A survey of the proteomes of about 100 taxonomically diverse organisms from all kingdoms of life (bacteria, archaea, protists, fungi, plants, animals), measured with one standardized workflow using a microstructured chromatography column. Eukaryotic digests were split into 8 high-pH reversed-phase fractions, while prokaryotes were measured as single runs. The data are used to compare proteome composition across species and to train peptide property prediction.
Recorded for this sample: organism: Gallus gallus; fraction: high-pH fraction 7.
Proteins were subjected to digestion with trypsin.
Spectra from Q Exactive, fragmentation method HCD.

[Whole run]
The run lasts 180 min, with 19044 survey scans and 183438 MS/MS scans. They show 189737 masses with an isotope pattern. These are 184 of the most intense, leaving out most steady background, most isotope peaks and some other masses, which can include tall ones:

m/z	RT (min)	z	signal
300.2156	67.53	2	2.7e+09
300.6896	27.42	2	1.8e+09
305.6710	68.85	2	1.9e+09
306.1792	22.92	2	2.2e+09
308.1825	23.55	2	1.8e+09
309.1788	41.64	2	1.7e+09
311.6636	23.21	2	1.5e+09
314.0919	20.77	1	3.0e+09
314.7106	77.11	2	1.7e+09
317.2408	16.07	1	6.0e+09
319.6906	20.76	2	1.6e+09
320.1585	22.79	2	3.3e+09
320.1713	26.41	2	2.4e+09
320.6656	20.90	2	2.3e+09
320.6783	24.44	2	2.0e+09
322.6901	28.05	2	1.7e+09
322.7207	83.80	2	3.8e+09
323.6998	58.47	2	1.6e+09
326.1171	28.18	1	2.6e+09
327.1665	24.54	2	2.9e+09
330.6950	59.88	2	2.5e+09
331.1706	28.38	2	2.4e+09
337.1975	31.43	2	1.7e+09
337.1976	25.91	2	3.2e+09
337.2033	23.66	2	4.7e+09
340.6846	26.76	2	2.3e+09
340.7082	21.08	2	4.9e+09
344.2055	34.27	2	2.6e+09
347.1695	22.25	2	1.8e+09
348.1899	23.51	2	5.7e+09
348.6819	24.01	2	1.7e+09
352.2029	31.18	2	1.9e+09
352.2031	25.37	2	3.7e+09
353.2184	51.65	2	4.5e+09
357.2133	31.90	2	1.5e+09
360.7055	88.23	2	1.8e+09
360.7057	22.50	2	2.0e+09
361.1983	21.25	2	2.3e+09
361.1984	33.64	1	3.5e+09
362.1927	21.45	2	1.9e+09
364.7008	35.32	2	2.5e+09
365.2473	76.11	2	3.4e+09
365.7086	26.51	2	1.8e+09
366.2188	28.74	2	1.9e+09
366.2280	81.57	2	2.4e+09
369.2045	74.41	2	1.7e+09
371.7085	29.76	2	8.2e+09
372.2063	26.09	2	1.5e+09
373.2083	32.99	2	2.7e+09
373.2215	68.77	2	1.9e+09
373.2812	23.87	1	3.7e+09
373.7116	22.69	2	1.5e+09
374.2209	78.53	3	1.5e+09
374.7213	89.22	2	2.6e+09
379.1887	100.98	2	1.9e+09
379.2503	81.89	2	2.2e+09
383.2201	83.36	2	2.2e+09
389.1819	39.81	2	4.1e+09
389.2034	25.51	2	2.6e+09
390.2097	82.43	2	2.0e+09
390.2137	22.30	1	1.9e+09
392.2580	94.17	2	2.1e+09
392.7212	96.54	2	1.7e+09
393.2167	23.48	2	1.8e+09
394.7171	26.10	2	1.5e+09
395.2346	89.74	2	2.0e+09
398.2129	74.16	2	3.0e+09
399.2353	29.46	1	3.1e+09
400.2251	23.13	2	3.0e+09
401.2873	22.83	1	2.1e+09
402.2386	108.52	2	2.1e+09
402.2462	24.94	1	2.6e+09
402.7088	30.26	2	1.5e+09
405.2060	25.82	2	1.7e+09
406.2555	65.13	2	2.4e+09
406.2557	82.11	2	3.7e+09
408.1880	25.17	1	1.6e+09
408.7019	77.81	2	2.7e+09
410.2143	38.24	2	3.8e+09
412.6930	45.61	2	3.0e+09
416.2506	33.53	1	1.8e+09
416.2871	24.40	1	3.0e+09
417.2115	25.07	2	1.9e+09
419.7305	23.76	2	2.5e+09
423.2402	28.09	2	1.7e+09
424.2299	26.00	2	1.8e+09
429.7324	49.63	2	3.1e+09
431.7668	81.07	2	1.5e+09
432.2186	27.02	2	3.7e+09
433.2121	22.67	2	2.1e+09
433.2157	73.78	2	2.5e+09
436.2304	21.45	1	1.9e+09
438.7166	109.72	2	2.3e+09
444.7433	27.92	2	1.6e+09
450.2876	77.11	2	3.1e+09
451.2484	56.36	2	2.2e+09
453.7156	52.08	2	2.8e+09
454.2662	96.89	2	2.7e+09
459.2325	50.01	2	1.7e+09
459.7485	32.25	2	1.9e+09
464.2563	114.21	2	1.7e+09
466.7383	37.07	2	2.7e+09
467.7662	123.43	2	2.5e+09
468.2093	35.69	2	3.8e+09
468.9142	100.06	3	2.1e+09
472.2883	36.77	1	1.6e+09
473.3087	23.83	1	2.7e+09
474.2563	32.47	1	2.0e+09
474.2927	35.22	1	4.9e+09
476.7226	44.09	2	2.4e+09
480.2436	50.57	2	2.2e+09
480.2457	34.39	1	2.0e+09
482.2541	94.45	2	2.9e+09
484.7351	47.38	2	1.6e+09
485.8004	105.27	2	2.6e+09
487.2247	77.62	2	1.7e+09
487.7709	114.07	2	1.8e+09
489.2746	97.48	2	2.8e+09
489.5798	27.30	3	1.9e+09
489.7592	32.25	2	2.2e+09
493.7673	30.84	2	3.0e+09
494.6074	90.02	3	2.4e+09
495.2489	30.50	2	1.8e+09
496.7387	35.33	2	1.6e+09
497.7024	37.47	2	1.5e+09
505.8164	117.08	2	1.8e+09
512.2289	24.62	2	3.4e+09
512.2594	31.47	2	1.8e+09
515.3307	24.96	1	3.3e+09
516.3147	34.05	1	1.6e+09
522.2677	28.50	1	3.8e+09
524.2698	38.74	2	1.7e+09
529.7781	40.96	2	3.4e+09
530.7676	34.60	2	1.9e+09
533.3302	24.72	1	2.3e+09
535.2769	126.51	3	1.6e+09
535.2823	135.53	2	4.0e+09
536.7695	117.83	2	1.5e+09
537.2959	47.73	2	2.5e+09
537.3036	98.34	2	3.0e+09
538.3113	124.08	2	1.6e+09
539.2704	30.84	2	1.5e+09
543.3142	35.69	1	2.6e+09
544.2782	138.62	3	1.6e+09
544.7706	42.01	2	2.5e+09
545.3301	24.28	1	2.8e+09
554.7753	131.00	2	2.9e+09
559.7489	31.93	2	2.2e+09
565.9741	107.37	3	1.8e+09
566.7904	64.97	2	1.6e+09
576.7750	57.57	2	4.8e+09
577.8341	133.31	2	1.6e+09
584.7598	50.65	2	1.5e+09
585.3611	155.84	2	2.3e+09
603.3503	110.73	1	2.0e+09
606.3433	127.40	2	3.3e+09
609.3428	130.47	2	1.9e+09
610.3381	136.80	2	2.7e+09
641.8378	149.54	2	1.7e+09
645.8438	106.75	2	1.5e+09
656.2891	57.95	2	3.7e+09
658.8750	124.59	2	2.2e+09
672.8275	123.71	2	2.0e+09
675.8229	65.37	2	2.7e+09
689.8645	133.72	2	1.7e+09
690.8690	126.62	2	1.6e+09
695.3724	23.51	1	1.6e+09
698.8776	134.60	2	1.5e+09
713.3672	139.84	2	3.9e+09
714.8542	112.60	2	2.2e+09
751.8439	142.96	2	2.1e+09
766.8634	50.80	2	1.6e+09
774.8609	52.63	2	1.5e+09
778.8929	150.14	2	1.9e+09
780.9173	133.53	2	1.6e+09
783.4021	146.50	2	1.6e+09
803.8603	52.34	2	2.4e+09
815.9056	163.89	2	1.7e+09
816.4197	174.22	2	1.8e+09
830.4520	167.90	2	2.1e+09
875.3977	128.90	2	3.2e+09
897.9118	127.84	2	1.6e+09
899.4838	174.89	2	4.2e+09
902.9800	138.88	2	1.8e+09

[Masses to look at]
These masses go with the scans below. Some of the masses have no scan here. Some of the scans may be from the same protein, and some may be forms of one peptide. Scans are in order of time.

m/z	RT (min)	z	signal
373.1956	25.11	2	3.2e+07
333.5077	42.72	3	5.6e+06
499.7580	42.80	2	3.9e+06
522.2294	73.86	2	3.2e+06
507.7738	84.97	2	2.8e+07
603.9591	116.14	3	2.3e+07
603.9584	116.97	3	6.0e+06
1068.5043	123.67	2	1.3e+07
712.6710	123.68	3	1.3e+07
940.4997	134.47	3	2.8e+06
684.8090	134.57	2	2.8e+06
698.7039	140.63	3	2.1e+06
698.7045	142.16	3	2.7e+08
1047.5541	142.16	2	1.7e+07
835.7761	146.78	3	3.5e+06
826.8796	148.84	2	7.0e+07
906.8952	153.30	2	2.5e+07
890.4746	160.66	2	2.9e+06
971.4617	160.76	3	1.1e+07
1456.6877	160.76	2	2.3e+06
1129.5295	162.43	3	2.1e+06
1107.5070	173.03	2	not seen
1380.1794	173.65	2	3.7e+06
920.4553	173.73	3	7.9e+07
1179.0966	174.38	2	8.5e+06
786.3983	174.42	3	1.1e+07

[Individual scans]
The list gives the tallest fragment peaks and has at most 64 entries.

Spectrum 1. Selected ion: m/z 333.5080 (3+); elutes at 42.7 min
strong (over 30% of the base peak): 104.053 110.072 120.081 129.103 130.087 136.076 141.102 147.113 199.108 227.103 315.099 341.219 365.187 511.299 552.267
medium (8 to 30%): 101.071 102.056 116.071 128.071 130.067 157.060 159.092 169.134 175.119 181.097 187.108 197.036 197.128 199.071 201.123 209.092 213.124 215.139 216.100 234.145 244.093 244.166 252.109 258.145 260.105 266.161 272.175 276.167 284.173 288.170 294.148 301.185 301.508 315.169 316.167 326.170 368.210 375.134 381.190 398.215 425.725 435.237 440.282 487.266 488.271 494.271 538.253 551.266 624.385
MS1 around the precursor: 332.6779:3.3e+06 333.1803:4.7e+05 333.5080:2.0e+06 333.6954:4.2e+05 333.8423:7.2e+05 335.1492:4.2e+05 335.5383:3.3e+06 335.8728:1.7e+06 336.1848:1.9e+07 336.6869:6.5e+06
Proposed sequence: MNEILNHK [confident, 98%]
Matched peaks: {"102.056": "imm(E)", "104.053": "imm(M)", "110.072": "imm(H)", "129.103": "y1-H2O", "130.087": "y1-NH3", "147.113": "y1", "266.161": "y2-H2O", "284.173": "y2", "341.219": "internal-ILN", "368.210": "y6-H2O++", "375.134": "b3", "381.190": "y3-NH3", "398.215": "y3", "425.725": "y7-NH3++", "494.271": "y4-NH3", "511.299": "y4", "624.385": "y5"}

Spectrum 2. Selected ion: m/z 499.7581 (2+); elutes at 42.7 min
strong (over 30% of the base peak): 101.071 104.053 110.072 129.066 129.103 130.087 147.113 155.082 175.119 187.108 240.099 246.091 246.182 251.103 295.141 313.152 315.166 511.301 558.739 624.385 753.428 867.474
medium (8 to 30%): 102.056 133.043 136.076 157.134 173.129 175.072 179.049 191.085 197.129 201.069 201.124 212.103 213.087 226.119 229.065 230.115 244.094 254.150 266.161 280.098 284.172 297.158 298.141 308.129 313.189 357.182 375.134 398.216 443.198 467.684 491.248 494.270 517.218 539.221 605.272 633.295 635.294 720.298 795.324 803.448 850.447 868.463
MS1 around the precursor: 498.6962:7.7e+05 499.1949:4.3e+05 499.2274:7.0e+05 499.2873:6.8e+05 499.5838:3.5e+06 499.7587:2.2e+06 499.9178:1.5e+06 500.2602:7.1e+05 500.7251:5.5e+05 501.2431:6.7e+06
Same neutral mass as scan 1, in a different charge state and at about the same time. The peaks in common include scan 1's b3, y1, y2, y3, y4 and y5.
Proposed sequence: MNEILNHK [confident, 99%]
Matched peaks: {"102.056": "imm(E)", "104.053": "imm(M)", "110.072": "imm(H)", "129.103": "y1-H2O", "130.087": "y1-NH3", "147.113": "y1", "229.065": "b2-NH3", "246.091": "b2", "266.161": "y2-H2O", "284.172": "y2", "375.134": "b3", "398.216": "y3", "491.248": "precursor-NH3++", "494.270": "y4-NH3", "511.301": "y4", "624.385": "y5", "753.428": "y6", "850.447": "y7-NH3", "867.474": "y7"}

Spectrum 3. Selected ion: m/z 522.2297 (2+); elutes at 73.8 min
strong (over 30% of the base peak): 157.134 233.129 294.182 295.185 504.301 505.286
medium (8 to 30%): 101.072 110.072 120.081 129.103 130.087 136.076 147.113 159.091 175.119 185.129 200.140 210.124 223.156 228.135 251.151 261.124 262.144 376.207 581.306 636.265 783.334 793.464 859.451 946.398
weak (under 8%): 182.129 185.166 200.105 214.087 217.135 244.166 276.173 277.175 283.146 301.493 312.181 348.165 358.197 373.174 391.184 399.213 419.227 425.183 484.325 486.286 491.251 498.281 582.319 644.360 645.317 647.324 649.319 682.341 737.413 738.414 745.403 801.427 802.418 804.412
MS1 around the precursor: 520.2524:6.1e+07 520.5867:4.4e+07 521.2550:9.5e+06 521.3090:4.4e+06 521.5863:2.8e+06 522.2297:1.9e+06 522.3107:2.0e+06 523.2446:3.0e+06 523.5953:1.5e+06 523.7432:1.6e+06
Proposed sequence: PYFNMEDK [confident, 99%]
Matched peaks: {"120.081": "imm(F)", "129.103": "y1-H2O", "130.087": "y1-NH3", "136.076": "imm(Y)", "147.113": "y1", "233.129": "a2", "261.124": "b2", "373.174": "y3-H2O", "391.184": "y3", "425.183": "internal-YFN", "636.265": "y5", "783.334": "y6", "946.398": "y7"}

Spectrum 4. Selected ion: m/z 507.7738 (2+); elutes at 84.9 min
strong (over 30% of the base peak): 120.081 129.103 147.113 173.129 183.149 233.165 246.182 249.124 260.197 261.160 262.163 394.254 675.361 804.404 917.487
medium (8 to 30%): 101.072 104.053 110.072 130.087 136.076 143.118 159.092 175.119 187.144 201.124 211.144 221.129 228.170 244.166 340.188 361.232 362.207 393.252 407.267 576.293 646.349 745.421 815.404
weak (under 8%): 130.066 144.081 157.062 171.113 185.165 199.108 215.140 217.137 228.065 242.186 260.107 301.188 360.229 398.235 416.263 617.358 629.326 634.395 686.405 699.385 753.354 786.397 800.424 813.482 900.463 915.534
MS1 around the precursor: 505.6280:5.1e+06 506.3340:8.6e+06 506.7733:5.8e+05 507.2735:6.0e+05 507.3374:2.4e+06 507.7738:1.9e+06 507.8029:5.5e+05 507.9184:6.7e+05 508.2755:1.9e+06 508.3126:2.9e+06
Proposed sequence: PLEVC(cam)LQR [confident, 99%]
Matched peaks: {"101.072": "imm(Q)", "175.119": "y1", "183.149": "a2", "211.144": "b2", "340.188": "b3", "416.263": "y3", "576.293": "y4", "675.361": "y5", "786.397": "y6-H2O", "804.404": "y6", "900.463": "y7-NH3", "917.487": "y7"}

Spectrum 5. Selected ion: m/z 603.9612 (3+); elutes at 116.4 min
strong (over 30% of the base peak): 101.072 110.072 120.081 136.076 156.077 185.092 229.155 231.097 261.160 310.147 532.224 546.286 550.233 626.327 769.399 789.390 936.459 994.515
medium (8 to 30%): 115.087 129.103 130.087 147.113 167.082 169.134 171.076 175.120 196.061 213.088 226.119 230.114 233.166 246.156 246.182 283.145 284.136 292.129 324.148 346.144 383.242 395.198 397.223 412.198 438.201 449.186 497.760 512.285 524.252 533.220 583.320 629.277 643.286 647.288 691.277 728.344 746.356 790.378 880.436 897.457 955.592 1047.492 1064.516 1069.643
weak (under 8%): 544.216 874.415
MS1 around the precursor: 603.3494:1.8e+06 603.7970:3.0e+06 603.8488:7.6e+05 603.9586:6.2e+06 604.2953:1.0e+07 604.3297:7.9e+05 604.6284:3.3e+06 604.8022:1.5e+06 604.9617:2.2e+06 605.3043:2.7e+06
Proposed sequence: FGPM(ox)TPVQFYNEHVK [confident, 99%]
Matched peaks: {"101.072": "imm(Q)", "110.072": "imm(H)", "120.081": "imm(F)", "129.103": "y1-H2O", "130.087": "y1-NH3", "136.076": "imm(Y)", "147.113": "y1", "229.155": "y2-NH3", "246.182": "y2", "346.144": "internal-PM(ox)T", "383.242": "y3", "395.198": "y6++", "449.186": "b4", "512.285": "y4", "524.252": "y8-NH3++", "532.224": "b5-H2O", "544.216": "internal-YNEH", "550.233": "b5", "626.327": "y5", "629.277": "b6-H2O", "647.288": "b6", "728.344": "b7-H2O", "746.356": "b7", "789.390": "y6", "874.415": "b8", "936.459": "y7", "1047.492": "y8-NH3", "1064.516": "y8"}

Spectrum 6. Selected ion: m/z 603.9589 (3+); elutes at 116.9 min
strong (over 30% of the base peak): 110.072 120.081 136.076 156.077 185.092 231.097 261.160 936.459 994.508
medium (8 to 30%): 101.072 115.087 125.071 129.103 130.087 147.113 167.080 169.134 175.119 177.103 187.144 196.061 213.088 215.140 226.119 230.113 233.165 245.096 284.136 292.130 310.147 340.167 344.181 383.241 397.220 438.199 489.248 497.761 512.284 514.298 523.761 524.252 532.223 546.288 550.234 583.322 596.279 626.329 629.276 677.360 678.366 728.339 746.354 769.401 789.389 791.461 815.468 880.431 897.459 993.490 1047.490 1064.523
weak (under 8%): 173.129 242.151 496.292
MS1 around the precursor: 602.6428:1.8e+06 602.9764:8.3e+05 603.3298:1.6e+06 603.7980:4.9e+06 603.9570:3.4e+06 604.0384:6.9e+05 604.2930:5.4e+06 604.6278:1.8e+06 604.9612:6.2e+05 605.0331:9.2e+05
Same precursor as scan 5. Shared peaks include scan 5's b7, y1, y3, y4, y5, y6, y7 and y8.
Proposed sequence: FGPM(ox)TPVQFYNEHVK [confident, 99%]
Matched peaks: {"101.072": "imm(Q)", "110.072": "imm(H)", "120.081": "imm(F)", "129.103": "y1-H2O", "130.087": "y1-NH3", "136.076": "imm(Y)", "147.113": "y1", "177.103": "a2", "383.241": "y3", "512.284": "y4", "523.761": "y8-H2O++", "524.252": "y8-NH3++", "532.223": "b5-H2O", "550.234": "b5", "626.329": "y5", "629.276": "b6-H2O", "728.339": "b7-H2O", "746.354": "b7", "789.389": "y6", "936.459": "y7", "1047.490": "y8-NH3", "1064.523": "y8"}

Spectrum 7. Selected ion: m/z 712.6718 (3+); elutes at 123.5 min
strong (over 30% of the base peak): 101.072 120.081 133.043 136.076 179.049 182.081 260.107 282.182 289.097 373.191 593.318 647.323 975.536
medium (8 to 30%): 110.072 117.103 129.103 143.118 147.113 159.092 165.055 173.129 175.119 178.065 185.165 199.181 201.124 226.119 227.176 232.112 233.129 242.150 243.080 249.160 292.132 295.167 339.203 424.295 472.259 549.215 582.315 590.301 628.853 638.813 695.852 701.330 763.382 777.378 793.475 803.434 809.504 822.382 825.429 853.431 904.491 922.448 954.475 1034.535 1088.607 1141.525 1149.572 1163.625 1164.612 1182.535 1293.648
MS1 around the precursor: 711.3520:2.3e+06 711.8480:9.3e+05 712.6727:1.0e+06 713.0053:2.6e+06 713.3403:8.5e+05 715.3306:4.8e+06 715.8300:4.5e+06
Proposed sequence: VC(cam)LVNDPRPQNPYC(cam)QLY [confident, 99%]
Matched peaks: {"101.072": "imm(Q)", "133.043": "imm(C(cam))", "136.076": "imm(Y)", "182.081": "y1", "232.112": "a2", "260.107": "b2", "295.167": "y2", "373.191": "b3", "472.259": "b4", "549.215": "internal-PYC(cam)Q", "590.301": "b10++", "593.318": "internal-PRPQN", "638.813": "b11-NH3++", "647.323": "b11++", "695.852": "b12++", "701.330": "b6", "777.378": "b13++", "954.475": "b8", "1182.535": "y9", "1293.648": "b11"}

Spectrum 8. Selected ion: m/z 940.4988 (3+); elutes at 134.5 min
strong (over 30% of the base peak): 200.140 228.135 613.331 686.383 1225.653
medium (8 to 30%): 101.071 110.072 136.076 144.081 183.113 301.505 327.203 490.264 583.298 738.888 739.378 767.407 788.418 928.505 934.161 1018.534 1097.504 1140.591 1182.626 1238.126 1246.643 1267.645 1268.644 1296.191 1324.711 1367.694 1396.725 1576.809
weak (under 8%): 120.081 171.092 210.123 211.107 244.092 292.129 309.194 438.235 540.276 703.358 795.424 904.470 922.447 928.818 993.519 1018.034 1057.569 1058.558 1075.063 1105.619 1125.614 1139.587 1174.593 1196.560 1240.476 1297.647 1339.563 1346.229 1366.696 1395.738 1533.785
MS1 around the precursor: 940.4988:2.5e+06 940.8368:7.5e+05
Proposed sequence: QVVQDTIQVFQHAVPAEGK(cm)PVTNQK [possible, 40%]
Matched peaks: {"101.071": "a1", "110.072": "imm(H)", "120.081": "imm(F)", "200.140": "a2", "210.123": "b2-H2O", "211.107": "b2-NH3", "228.135": "b2", "244.092": "internal-QD", "309.194": "b3-H2O", "327.203": "b3", "438.235": "b4-NH3", "490.264": "y4", "540.276": "internal-PVTNQ", "686.383": "y6", "703.358": "b12-H2O++", "738.888": "b13-H2O++", "739.378": "b13-NH3++", "767.407": "y14++", "788.418": "b14-H2O++", "993.519": "b9-H2O", "1018.534": "y18++", "1058.558": "y9", "1075.063": "y19++", "1125.614": "y20++", "1140.591": "b10-H2O", "1174.593": "y21-NH3++", "1238.126": "y22-H2O++", "1268.644": "b11-H2O", "1346.229": "y24++", "1396.725": "y13", "1533.785": "y14", "1576.809": "b14-NH3"}

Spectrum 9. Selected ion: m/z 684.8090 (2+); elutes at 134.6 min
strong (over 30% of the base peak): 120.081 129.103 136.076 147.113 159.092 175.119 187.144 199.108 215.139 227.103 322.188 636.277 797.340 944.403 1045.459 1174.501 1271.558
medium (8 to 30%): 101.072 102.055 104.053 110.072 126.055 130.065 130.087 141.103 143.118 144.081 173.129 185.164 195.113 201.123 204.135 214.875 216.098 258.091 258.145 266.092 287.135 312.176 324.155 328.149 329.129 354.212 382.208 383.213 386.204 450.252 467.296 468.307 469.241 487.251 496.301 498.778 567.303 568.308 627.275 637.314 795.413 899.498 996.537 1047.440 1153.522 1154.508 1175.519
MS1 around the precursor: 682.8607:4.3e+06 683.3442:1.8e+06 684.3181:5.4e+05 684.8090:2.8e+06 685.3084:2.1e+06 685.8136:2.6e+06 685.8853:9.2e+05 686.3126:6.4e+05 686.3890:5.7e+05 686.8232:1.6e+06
Proposed sequence: PPETFC(cam)WEFR [confident, 99%]
Matched peaks: {"102.055": "imm(E)", "120.081": "imm(F)", "159.092": "imm(W)", "175.119": "y1", "195.113": "b2", "322.188": "y2", "324.155": "b3", "328.149": "internal-PET", "627.275": "y9-H2O++", "636.277": "y9++", "637.314": "y4", "797.340": "y5", "944.403": "y6", "1045.459": "y7", "1047.440": "b8", "1174.501": "y8", "1271.558": "y9"}

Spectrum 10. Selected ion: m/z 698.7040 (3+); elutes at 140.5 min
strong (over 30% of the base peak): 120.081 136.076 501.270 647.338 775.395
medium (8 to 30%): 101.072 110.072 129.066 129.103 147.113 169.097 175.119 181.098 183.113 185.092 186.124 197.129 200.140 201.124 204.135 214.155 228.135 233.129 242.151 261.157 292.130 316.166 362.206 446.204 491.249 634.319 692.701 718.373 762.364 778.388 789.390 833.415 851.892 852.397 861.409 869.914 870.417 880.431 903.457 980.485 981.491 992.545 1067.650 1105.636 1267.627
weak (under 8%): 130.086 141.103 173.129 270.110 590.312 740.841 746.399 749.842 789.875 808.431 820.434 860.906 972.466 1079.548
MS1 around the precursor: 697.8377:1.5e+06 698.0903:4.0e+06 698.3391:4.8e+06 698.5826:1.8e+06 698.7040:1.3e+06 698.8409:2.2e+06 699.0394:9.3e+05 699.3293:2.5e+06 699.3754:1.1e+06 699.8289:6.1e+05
Proposed sequence: QVVQDTIQVFQHAVPAEGK [probable, 85%]
Matched peaks: {"101.072": "a1", "110.072": "imm(H)", "120.081": "imm(F)", "129.103": "y1-H2O", "130.086": "y1-NH3", "147.113": "y1", "186.124": "y2-H2O", "200.140": "a2", "204.135": "y2", "228.135": "b2", "501.270": "y5", "647.338": "y12-NH3++", "692.701": "precursor-H2O+++", "808.431": "y8", "820.434": "y15++"}

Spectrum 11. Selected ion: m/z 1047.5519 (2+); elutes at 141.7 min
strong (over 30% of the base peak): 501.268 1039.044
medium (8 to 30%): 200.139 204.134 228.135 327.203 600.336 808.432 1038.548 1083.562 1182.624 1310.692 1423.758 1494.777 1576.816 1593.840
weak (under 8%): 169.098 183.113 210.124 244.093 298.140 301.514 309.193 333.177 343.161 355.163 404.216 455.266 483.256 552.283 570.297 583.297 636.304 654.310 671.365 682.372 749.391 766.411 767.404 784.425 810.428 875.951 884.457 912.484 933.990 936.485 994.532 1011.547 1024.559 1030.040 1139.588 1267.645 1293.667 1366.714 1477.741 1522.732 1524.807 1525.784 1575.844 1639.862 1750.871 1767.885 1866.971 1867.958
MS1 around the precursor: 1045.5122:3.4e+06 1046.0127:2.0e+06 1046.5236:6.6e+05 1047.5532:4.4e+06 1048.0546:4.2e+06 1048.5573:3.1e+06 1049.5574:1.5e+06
The same neutral mass as scan 10, in a different charge state. The peaks in common include scan 10's b2, y2, y5 and y8.
Proposed sequence: QVVQDTIQVFQHAVPAEGK [confident, 99%]
Matched peaks: {"169.098": "internal-PA", "200.139": "a2", "204.134": "y2", "210.124": "b2-H2O", "228.135": "b2", "244.093": "internal-QD", "298.140": "internal-PAE", "309.193": "b3-H2O", "327.203": "b3", "333.177": "y3", "343.161": "internal-VQD", "355.163": "internal-PAEG", "404.216": "y4", "455.266": "b4", "483.256": "y5-H2O", "501.268": "y5", "552.283": "b5-H2O", "570.297": "b5", "583.297": "y11-NH3++", "600.336": "y6", "654.310": "b6-NH3", "671.365": "y7", "766.411": "b7-H2O", "767.404": "b7-NH3", "784.425": "b7", "808.432": "y8", "875.951": "y16-NH3++", "884.457": "y16++", "912.484": "b8", "933.990": "y17++", "936.485": "y9", "994.532": "b9-NH3", "1011.547": "b9", "1038.548": "precursor-H2O++", "1039.044": "precursor-NH3++", "1083.562": "y10", "1182.624": "y11", "1293.667": "y12-NH3", "1310.692": "y12", "1423.758": "b12", "1477.741": "b13-NH3", "1494.777": "b13", "1524.807": "y14", "1575.844": "b14-H2O", "1576.816": "b14-NH3", "1593.840": "b14", "1639.862": "y15", "1750.871": "y16-NH3", "1767.885": "y16", "1866.971": "y17"}

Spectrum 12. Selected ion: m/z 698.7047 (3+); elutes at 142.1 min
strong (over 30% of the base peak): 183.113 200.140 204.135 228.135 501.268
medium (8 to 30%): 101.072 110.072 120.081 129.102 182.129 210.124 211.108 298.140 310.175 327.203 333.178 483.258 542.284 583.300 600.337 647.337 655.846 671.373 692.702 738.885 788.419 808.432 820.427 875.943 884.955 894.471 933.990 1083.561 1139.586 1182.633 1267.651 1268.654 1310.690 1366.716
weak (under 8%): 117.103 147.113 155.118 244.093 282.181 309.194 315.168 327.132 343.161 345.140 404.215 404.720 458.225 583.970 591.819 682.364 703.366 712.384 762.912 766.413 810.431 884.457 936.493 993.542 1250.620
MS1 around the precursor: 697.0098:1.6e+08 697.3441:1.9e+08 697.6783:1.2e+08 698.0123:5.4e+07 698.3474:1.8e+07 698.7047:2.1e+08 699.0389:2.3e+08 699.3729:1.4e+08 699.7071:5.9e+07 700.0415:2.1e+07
Same precursor as scan 10, but 2 min later. Recurring here: that scan's b2, y1, y2, y5, y8 and y15++.
Proposed sequence: QVVQDTIQVFQHAVPAEGK [confident, 99%]
Matched peaks: {"101.072": "a1", "110.072": "imm(H)", "120.081": "imm(F)", "129.102": "y1-H2O", "147.113": "y1", "200.140": "a2", "204.135": "y2", "210.124": "b2-H2O", "211.108": "b2-NH3", "228.135": "b2", "244.093": "internal-QD", "298.140": "internal-PAE", "309.194": "b3-H2O", "310.175": "b3-NH3", "315.168": "y3-H2O", "327.132": "internal-QDT-H2O", "327.203": "b3", "333.178": "y3", "343.161": "internal-VQD", "345.140": "internal-QDT", "404.215": "y4", "404.720": "y8++", "458.225": "internal-QDTI", "483.258": "y5-H2O", "501.268": "y5", "542.284": "y10++", "591.819": "y11++", "600.337": "y6", "647.337": "y12-NH3++", "655.846": "y12++", "671.373": "y7", "692.702": "precursor-H2O+++", "703.366": "b12-H2O++", "738.885": "b13-H2O++", "762.912": "y14++", "766.413": "b7-H2O", "788.419": "b14-H2O++", "808.432": "y8", "820.427": "y15++", "875.943": "y16-NH3++", "884.457": "y16++", "884.955": "y16++ 13C", "894.471": "b8-H2O", "933.990": "y17++", "936.493": "y9", "993.542": "b9-H2O", "1083.561": "y10", "1182.633": "y11", "1310.690": "y12"}

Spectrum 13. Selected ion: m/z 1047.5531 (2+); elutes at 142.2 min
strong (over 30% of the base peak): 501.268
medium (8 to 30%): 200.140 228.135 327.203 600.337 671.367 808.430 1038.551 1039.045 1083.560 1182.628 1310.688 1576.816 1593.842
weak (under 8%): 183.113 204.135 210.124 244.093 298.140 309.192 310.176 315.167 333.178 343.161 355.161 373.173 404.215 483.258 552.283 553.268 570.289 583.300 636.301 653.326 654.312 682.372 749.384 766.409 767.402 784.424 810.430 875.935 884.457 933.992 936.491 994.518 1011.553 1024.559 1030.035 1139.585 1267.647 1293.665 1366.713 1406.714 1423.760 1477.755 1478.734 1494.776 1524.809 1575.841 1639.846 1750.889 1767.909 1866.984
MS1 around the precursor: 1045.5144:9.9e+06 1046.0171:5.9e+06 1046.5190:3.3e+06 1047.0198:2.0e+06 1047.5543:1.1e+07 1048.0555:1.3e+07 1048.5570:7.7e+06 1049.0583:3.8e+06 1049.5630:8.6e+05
Same neutral mass as scan 12, at another charge and at about the same time. Recurring here: scan 12's y6, y8, y9, y10, y11, y12, y16++ and y17++.
Proposed sequence: QVVQDTIQVFQHAVPAEGK [confident, 99%]
Matched peaks: {"200.140": "a2", "204.135": "y2", "210.124": "b2-H2O", "228.135": "b2", "244.093": "internal-QD", "298.140": "internal-PAE", "309.192": "b3-H2O", "310.176": "b3-NH3", "315.167": "y3-H2O", "327.203": "b3", "333.178": "y3", "343.161": "internal-VQD", "355.161": "internal-PAEG", "404.215": "y4", "483.258": "y5-H2O", "501.268": "y5", "552.283": "b5-H2O", "553.268": "b5-NH3", "570.289": "b5", "600.337": "y6", "653.326": "b6-H2O", "654.312": "b6-NH3", "766.409": "b7-H2O", "767.402": "b7-NH3", "784.424": "b7", "808.430": "y8", "884.457": "y16++", "933.992": "y17++", "936.491": "y9", "994.518": "b9-NH3", "1011.553": "b9", "1038.551": "precursor-H2O++", "1039.045": "precursor-NH3++", "1083.560": "y10", "1182.628": "y11", "1293.665": "y12-NH3", "1310.688": "y12", "1406.714": "b12-NH3", "1477.755": "b13-NH3", "1494.776": "b13", "1524.809": "y14", "1575.841": "b14-H2O", "1576.816": "b14-NH3", "1593.842": "b14", "1639.846": "y15", "1750.889": "y16-NH3", "1767.909": "y16", "1866.984": "y17"}

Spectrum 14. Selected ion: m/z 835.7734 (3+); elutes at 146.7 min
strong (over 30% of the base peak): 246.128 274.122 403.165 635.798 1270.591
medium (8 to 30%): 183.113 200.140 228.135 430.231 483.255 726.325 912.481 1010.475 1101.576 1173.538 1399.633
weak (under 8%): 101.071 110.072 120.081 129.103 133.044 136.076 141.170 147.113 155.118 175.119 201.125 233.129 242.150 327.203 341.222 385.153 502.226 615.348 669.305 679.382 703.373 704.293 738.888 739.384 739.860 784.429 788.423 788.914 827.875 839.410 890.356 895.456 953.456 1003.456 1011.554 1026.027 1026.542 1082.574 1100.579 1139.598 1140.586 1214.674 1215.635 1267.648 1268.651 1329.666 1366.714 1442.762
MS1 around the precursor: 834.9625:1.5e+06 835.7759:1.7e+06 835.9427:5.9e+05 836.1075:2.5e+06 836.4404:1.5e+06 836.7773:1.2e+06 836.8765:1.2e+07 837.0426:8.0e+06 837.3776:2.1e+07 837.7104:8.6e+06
Against scan 12, this peptide measures about 411.21 Da heavier. The peaks in common include that scan's b2 and b3. Shifted by that mass, divided by the ion's charge: scan 12's y2 to 615.348 (y6 here), y7 to 1082.574 (y11 here), y15++ to 1026.027 (y19++ here), y17++ to 1139.598 (y21++ here).
Proposed sequence: QVVQDTIQVFQHAVPAEGKPVTN [probable, 90%]
Matched peaks: {"101.071": "a1", "110.072": "imm(H)", "120.081": "imm(F)", "200.140": "a2", "228.135": "b2", "327.203": "b3", "341.222": "internal-IQV", "430.231": "y4", "483.255": "internal-PAEGK", "615.348": "y6", "703.373": "b12-H2O++", "738.888": "b13-H2O++", "739.384": "b13-NH3++", "784.429": "b7", "788.423": "b14-H2O++", "788.914": "b14-NH3++", "895.456": "b8-NH3", "912.481": "b8", "1011.554": "b9", "1026.027": "y19++", "1082.574": "y11", "1139.598": "y21++"}

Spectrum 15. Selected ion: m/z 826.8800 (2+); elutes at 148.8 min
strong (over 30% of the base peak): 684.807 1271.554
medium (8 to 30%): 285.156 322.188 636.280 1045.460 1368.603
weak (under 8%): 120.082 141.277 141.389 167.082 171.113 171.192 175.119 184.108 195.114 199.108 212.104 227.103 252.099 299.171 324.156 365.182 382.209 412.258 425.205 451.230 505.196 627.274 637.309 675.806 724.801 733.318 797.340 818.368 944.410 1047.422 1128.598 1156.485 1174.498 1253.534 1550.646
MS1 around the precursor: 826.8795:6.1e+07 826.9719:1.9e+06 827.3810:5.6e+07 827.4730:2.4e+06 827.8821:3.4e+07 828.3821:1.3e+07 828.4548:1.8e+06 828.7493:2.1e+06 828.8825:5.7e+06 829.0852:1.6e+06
Compared with scan 9, this peptide measures about 284.14 Da heavier. Recurring here: scan 9's y2, y4, y5, y6, y7, y8, y9 and y9++.
Proposed sequence: LGNPPETFC(cam)WEFR [confident, 99%]
Matched peaks: {"120.082": "imm(F)", "171.113": "b2", "175.119": "y1", "184.108": "internal-NP-CO", "195.114": "internal-PP", "199.108": "internal-PE-CO", "212.104": "internal-NP", "227.103": "internal-PE", "285.156": "b3", "322.188": "y2", "324.156": "internal-PPE", "365.182": "b4-NH3", "382.209": "b4", "425.205": "internal-PPET", "451.230": "y3", "627.274": "y9-H2O++", "636.280": "y9++", "637.309": "y4", "675.806": "y10-H2O++", "684.807": "y10++", "733.318": "y11-NH3++", "797.340": "y5", "818.368": "precursor-NH3++", "944.410": "y6", "1045.460": "y7", "1156.485": "y8-H2O", "1174.498": "y8", "1253.534": "y9-H2O", "1271.554": "y9", "1368.603": "y10"}

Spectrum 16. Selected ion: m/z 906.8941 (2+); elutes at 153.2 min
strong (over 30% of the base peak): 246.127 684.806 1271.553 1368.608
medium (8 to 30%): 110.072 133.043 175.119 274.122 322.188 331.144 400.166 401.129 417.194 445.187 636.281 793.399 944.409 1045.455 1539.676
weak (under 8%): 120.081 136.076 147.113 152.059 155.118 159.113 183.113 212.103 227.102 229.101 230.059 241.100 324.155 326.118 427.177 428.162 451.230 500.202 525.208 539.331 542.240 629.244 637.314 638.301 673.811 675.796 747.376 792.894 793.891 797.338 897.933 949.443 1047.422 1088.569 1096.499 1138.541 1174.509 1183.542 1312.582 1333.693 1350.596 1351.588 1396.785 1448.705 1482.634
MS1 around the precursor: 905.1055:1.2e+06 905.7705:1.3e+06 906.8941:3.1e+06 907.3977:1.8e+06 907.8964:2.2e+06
Relative to scan 15, the neutral mass is about 160.03 Da heavier. Recurring here: scan 15's y5, y6, y7, y8, y9, y9++, y10 and y10++. Shifted by that mass: scan 15's b2 to 331.144 (b3 here), b3 to 445.187 (b4 here), b4 to 542.240 (b5 here).
Proposed sequence: C(cam)LGNPPETFC(cam)WEFR [confident, 99%]
Matched peaks: {"120.081": "imm(F)", "133.043": "a1", "175.119": "y1", "212.103": "internal-NP", "227.102": "internal-PE", "246.127": "a2", "274.122": "b2", "322.188": "y2", "324.155": "internal-PPE", "331.144": "b3", "417.194": "a4", "427.177": "b4-H2O", "428.162": "b4-NH3", "445.187": "b4", "451.230": "y3", "525.208": "b5-NH3", "542.240": "b5", "636.281": "y9++", "637.314": "y4", "675.796": "y10-H2O++", "684.806": "y10++", "797.338": "y5", "944.409": "y6", "1045.455": "y7", "1174.509": "y8", "1271.553": "y9", "1350.596": "y10-H2O", "1351.588": "y10-NH3", "1368.608": "y10", "1539.676": "y12"}

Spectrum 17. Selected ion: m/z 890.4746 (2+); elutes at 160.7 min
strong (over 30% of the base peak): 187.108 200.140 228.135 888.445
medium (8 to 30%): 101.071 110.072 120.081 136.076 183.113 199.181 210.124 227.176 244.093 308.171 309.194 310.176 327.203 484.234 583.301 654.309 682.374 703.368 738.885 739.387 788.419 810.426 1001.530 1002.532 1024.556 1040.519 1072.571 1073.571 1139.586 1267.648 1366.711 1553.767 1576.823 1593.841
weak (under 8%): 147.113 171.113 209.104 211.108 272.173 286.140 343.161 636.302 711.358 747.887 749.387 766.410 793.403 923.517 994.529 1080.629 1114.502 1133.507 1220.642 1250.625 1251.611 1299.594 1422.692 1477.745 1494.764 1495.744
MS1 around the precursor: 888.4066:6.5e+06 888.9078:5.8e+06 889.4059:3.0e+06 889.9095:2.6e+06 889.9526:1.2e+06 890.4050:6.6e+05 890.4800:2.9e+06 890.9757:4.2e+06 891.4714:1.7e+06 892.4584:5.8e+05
Compared with scan 11, this peptide measures about 314.15 Da lighter. Recurring here: that scan's b2, b3, b13 and b14. Shifted by that mass: scan 11's y5 to 187.108 (y2 here).
Proposed sequence: QVVQDTIQVFQHAVPA [likely, 65%]
Matched peaks: {"101.071": "a1", "110.072": "imm(H)", "120.081": "imm(F)", "171.113": "internal-AV", "187.108": "y2", "200.140": "a2", "209.104": "internal-HA", "210.124": "b2-H2O", "211.108": "b2-NH3", "228.135": "b2", "244.093": "internal-QD", "308.171": "internal-HAV", "309.194": "b3-H2O", "310.176": "b3-NH3", "327.203": "b3", "343.161": "internal-VQD", "484.234": "internal-FQHA", "654.309": "b6-NH3", "703.368": "b12-H2O++", "738.885": "b13-H2O++", "739.387": "b13-H2O++ 13C", "747.887": "b13++", "766.410": "b7-H2O", "788.419": "b14-H2O++", "994.529": "b9-NH3", "1477.745": "b13-NH3", "1494.764": "b13", "1576.823": "b14-NH3", "1593.841": "b14"}

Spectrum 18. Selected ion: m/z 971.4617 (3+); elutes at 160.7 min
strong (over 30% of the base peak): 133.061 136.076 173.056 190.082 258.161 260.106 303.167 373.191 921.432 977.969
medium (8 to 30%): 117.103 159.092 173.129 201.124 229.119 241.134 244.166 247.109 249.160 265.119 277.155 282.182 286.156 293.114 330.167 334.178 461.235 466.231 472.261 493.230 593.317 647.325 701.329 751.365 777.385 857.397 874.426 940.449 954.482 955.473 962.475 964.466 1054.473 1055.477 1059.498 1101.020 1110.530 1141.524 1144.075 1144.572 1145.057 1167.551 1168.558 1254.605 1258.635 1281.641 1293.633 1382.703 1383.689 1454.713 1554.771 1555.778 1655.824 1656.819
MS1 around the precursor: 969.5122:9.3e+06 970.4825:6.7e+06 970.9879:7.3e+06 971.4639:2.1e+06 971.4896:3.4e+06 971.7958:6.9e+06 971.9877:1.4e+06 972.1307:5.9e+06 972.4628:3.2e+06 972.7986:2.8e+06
Against scan 7, the neutral mass is about 776.37 Da heavier. Shared peaks include that scan's b2, b3, b4, b6, b8, b11, b11++ and b13++.
Proposed sequence: VC(cam)LVNDPRPQNPYC(cam)QLYTVEYLGN [confident, 99%]
Matched peaks: {"133.061": "y1", "136.076": "imm(Y)", "173.056": "y2-NH3", "173.129": "internal-TV-CO", "190.082": "y2", "201.124": "internal-TV", "229.119": "internal-VE", "247.109": "internal-YT-H2O", "249.160": "internal-LY-CO", "260.106": "b2", "265.119": "internal-YT", "277.155": "internal-LY", "293.114": "internal-EY", "303.167": "y3", "330.167": "internal-TVE", "334.178": "internal-YLG", "373.191": "b3", "466.231": "y4", "472.261": "b4", "493.230": "internal-YTVE", "593.317": "internal-PRPQN", "647.325": "b11++", "701.329": "b6", "777.385": "b13++", "857.397": "b14++", "921.432": "b15++", "940.449": "y8-H2O", "954.482": "b8", "977.969": "b16++", "1059.498": "b17++", "1101.020": "b18-H2O++", "1293.633": "b11"}

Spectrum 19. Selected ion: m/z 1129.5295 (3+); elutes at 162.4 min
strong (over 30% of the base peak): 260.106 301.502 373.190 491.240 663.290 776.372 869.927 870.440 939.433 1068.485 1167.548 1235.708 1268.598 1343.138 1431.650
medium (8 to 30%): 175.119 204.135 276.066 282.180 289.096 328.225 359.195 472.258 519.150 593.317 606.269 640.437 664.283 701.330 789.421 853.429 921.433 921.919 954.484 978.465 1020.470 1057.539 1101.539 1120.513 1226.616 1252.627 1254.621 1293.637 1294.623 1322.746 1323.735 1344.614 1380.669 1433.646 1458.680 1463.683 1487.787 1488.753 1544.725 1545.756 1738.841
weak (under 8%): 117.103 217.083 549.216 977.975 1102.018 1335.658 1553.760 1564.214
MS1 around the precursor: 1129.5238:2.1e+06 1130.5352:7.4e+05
Proposed sequence: VC(cam)LVNDPRPQNPYC(cam)QLYTVEYLGN(deam)MAGGR isolated at M+1 [probable, 90%]
Matched peaks: {"175.119": "y1", "260.106": "b2", "289.096": "internal-C(cam)Q", "373.190": "b3", "472.258": "b4", "491.240": "y5", "549.216": "internal-PYC(cam)Q", "593.317": "internal-PRPQN", "606.269": "y6", "663.290": "y7", "701.330": "b6", "776.372": "y8", "921.433": "b15++", "939.433": "y9", "954.484": "b8", "977.975": "b16++", "1068.485": "y10", "1167.548": "y11", "1268.598": "y12", "1293.637": "b11", "1294.623": "y22++", "1343.138": "y23++", "1431.650": "y13", "1544.725": "y14", "1553.760": "b13"}

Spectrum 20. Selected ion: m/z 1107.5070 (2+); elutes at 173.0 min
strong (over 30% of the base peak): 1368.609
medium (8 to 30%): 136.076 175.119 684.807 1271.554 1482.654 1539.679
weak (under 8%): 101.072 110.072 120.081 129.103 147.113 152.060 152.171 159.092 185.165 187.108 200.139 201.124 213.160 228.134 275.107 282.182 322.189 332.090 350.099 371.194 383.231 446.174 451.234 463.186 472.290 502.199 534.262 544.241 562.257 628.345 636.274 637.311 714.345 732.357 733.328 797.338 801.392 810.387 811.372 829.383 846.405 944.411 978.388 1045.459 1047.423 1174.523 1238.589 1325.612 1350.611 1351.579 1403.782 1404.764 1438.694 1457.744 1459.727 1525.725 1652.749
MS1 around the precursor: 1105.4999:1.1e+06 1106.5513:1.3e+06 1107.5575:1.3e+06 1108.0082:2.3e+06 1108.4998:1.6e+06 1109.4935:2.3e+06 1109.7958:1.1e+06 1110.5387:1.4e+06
Proposed sequence: unknown

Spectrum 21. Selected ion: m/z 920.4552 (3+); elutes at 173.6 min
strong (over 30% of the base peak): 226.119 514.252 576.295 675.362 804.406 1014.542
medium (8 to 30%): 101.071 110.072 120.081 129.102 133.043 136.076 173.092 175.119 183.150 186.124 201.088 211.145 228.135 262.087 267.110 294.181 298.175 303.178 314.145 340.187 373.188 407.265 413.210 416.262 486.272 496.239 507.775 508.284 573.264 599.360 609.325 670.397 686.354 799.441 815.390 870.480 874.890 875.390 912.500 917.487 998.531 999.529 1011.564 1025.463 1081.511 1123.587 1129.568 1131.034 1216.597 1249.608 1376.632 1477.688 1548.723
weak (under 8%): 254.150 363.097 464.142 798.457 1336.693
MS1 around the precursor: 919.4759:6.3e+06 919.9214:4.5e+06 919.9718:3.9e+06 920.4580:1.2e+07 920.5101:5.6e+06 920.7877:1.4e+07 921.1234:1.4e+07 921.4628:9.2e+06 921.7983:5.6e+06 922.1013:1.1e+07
Relative to scan 4, this peptide measures about 1744.81 Da heavier. Shared peaks include scan 4's y1, y3, y4, y5, y6 and y7.
Proposed sequence: AEPQFLLAQNVATC(cam)SDPLEVC(cam)LQR [confident, 99%]
Matched peaks: {"101.071": "imm(Q)", "120.081": "imm(F)", "133.043": "imm(C(cam))", "173.092": "a2", "175.119": "y1", "183.150": "internal-PL-CO", "201.088": "b2", "211.145": "internal-PL", "226.119": "internal-PQ", "262.087": "internal-TC(cam)", "303.178": "y2", "314.145": "internal-AQN", "340.187": "internal-PLE", "363.097": "internal-C(cam)SD", "373.188": "internal-PQF", "416.262": "y3", "464.142": "internal-TC(cam)SD", "486.272": "internal-PQFL", "507.775": "y8++", "573.264": "b5", "576.295": "y4", "599.360": "internal-PQFLL", "670.397": "internal-PQFLLA", "675.362": "y5", "686.354": "b6", "799.441": "b7", "804.406": "y6", "815.390": "y14-H2O++", "870.480": "b8", "917.487": "y7", "998.531": "b9", "999.529": "b9 13C", "1014.542": "y8", "1129.568": "y9", "1216.597": "y10", "1376.632": "y11", "1477.688": "y12", "1548.723": "y13"}

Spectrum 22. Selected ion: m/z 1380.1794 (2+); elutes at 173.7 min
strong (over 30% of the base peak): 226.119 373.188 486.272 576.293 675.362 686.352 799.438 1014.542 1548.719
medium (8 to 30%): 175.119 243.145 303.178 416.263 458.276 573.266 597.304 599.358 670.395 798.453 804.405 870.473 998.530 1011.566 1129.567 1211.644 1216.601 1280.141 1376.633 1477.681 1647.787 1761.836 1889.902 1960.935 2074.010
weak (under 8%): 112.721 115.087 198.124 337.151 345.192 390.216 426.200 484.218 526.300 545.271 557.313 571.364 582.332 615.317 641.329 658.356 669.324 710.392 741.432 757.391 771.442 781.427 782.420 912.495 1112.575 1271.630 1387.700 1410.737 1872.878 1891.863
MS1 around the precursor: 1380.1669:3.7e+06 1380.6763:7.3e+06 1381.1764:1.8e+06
Same neutral mass as scan 21, in a different charge state and at about the same time. Shared peaks include scan 21's y5, y6, y8, y9, y10, y11, y12 and y13.
Proposed sequence: AEPQFLLAQNVATC(cam)SDPLEVC(cam)LQR [confident, 99%]
Matched peaks: {"175.119": "y1", "198.124": "internal-PQ-CO", "226.119": "internal-PQ", "303.178": "y2", "373.188": "internal-PQF", "416.263": "y3", "426.200": "b4", "486.272": "internal-PQFL", "545.271": "a5", "573.266": "b5", "576.293": "y4", "599.358": "internal-PQFLL", "658.356": "a6", "669.324": "b6-NH3", "670.395": "internal-PQFLLA", "675.362": "y5", "686.352": "b6", "771.442": "a7", "781.427": "b7-H2O", "799.438": "b7", "804.405": "y6", "870.473": "b8", "998.530": "b9", "1014.542": "y8", "1112.575": "b10", "1129.567": "y9", "1211.644": "b11", "1216.601": "y10", "1271.630": "y22-NH3++", "1280.141": "y22++", "1376.633": "y11", "1477.681": "y12", "1548.719": "y13", "1647.787": "y14", "1761.836": "y15", "1889.902": "y16", "1960.935": "y17", "2074.010": "y18"}

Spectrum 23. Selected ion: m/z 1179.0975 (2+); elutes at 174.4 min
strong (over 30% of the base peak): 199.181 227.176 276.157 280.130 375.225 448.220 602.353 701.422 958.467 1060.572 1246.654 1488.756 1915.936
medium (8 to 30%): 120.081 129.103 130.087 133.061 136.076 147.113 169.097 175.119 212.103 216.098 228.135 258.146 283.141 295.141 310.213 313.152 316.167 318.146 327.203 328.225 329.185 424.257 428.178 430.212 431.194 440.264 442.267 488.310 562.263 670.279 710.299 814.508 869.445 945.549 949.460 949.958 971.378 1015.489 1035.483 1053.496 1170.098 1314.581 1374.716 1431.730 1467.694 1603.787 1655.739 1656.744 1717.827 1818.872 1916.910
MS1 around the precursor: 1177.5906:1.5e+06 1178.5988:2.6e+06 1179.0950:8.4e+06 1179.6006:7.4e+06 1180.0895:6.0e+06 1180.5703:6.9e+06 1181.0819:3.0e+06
Proposed sequence: LLTNPTNDGGQWDMLVNIVEK [confident, 99%]
Matched peaks: {"129.103": "y1-H2O", "130.087": "y1-NH3", "147.113": "y1", "199.181": "a2", "212.103": "internal-NP", "216.098": "internal-TN", "227.176": "b2", "228.135": "internal-NI", "258.146": "y2-H2O", "276.157": "y2", "295.141": "internal-TNP-H2O", "310.213": "b3-H2O", "313.152": "internal-TNP", "327.203": "internal-LVN", "328.225": "b3", "329.185": "internal-LTN", "375.225": "y3", "424.257": "b4-H2O", "428.178": "internal-PTND", "442.267": "b4", "488.310": "y4", "602.353": "y5", "701.422": "y6", "814.508": "y7", "869.445": "b8", "945.549": "y8", "949.460": "y17-H2O++", "949.958": "y17-NH3++", "958.467": "y17++", "1015.489": "y18++", "1060.572": "y9", "1170.098": "precursor-H2O++", "1246.654": "y10", "1374.716": "y11", "1431.730": "y12", "1488.756": "y13", "1603.787": "y14", "1717.827": "y15", "1818.872": "y16", "1915.936": "y17"}

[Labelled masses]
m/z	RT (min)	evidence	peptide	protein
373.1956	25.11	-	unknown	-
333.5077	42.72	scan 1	MNEILNHK	BLMH
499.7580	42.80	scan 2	MNEILNHK	BLMH
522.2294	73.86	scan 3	PYFNMEDK	BLMH
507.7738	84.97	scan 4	PLEVC(cam)LQR	BLMH
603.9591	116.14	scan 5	FGPM(ox)TPVQFYNEHVK	BLMH
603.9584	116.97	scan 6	FGPM(ox)TPVQFYNEHVK	BLMH
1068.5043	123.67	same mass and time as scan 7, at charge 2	VC(cam)LVNDPRPQNPYC(cam)QLY	BLMH
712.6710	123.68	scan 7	VC(cam)LVNDPRPQNPYC(cam)QLY	BLMH
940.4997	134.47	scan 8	QVVQDTIQVFQHAVPAEGK(cm)PVTNQK (only a guess)	BLMH, if the peptide is right
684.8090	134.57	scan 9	PPETFC(cam)WEFR	BLMH
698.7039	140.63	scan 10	QVVQDTIQVFQHAVPAEGK	BLMH
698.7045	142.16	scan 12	QVVQDTIQVFQHAVPAEGK	BLMH
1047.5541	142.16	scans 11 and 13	QVVQDTIQVFQHAVPAEGK	BLMH
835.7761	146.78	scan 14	QVVQDTIQVFQHAVPAEGKPVTN	BLMH
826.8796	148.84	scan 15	LGNPPETFC(cam)WEFR	BLMH
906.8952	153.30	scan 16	C(cam)LGNPPETFC(cam)WEFR	BLMH
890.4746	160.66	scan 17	QVVQDTIQVFQHAVPA (uncertain)	BLMH, if the peptide is right
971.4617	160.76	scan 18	VC(cam)LVNDPRPQNPYC(cam)QLYTVEYLGN	BLMH
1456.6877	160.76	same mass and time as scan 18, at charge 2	VC(cam)LVNDPRPQNPYC(cam)QLYTVEYLGN	BLMH
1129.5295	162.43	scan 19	VC(cam)LVNDPRPQNPYC(cam)QLYTVEYLGN(deam)MAGGR isolated at M+1	BLMH
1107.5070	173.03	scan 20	unknown	-
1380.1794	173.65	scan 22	AEPQFLLAQNVATC(cam)SDPLEVC(cam)LQR	BLMH
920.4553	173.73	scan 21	AEPQFLLAQNVATC(cam)SDPLEVC(cam)LQR	BLMH
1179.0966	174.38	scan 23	LLTNPTNDGGQWDMLVNIVEK	BLMH
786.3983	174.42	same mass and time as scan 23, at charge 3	LLTNPTNDGGQWDMLVNIVEK	BLMH

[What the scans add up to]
- Scans 1, 2, 3, 4, 5, 6, 7, 9, 10, 11, 12, 13, 14, 15, 16, 18, 19, 21, 22 and 23: 14 peptides of Bleomycin hydrolase (BLMH, P87362). These scans cover residues 20-66, 136-156, 177-184, 223-236 and 245-296 of its 455 residues. Scans 8 and 17 may belong here too.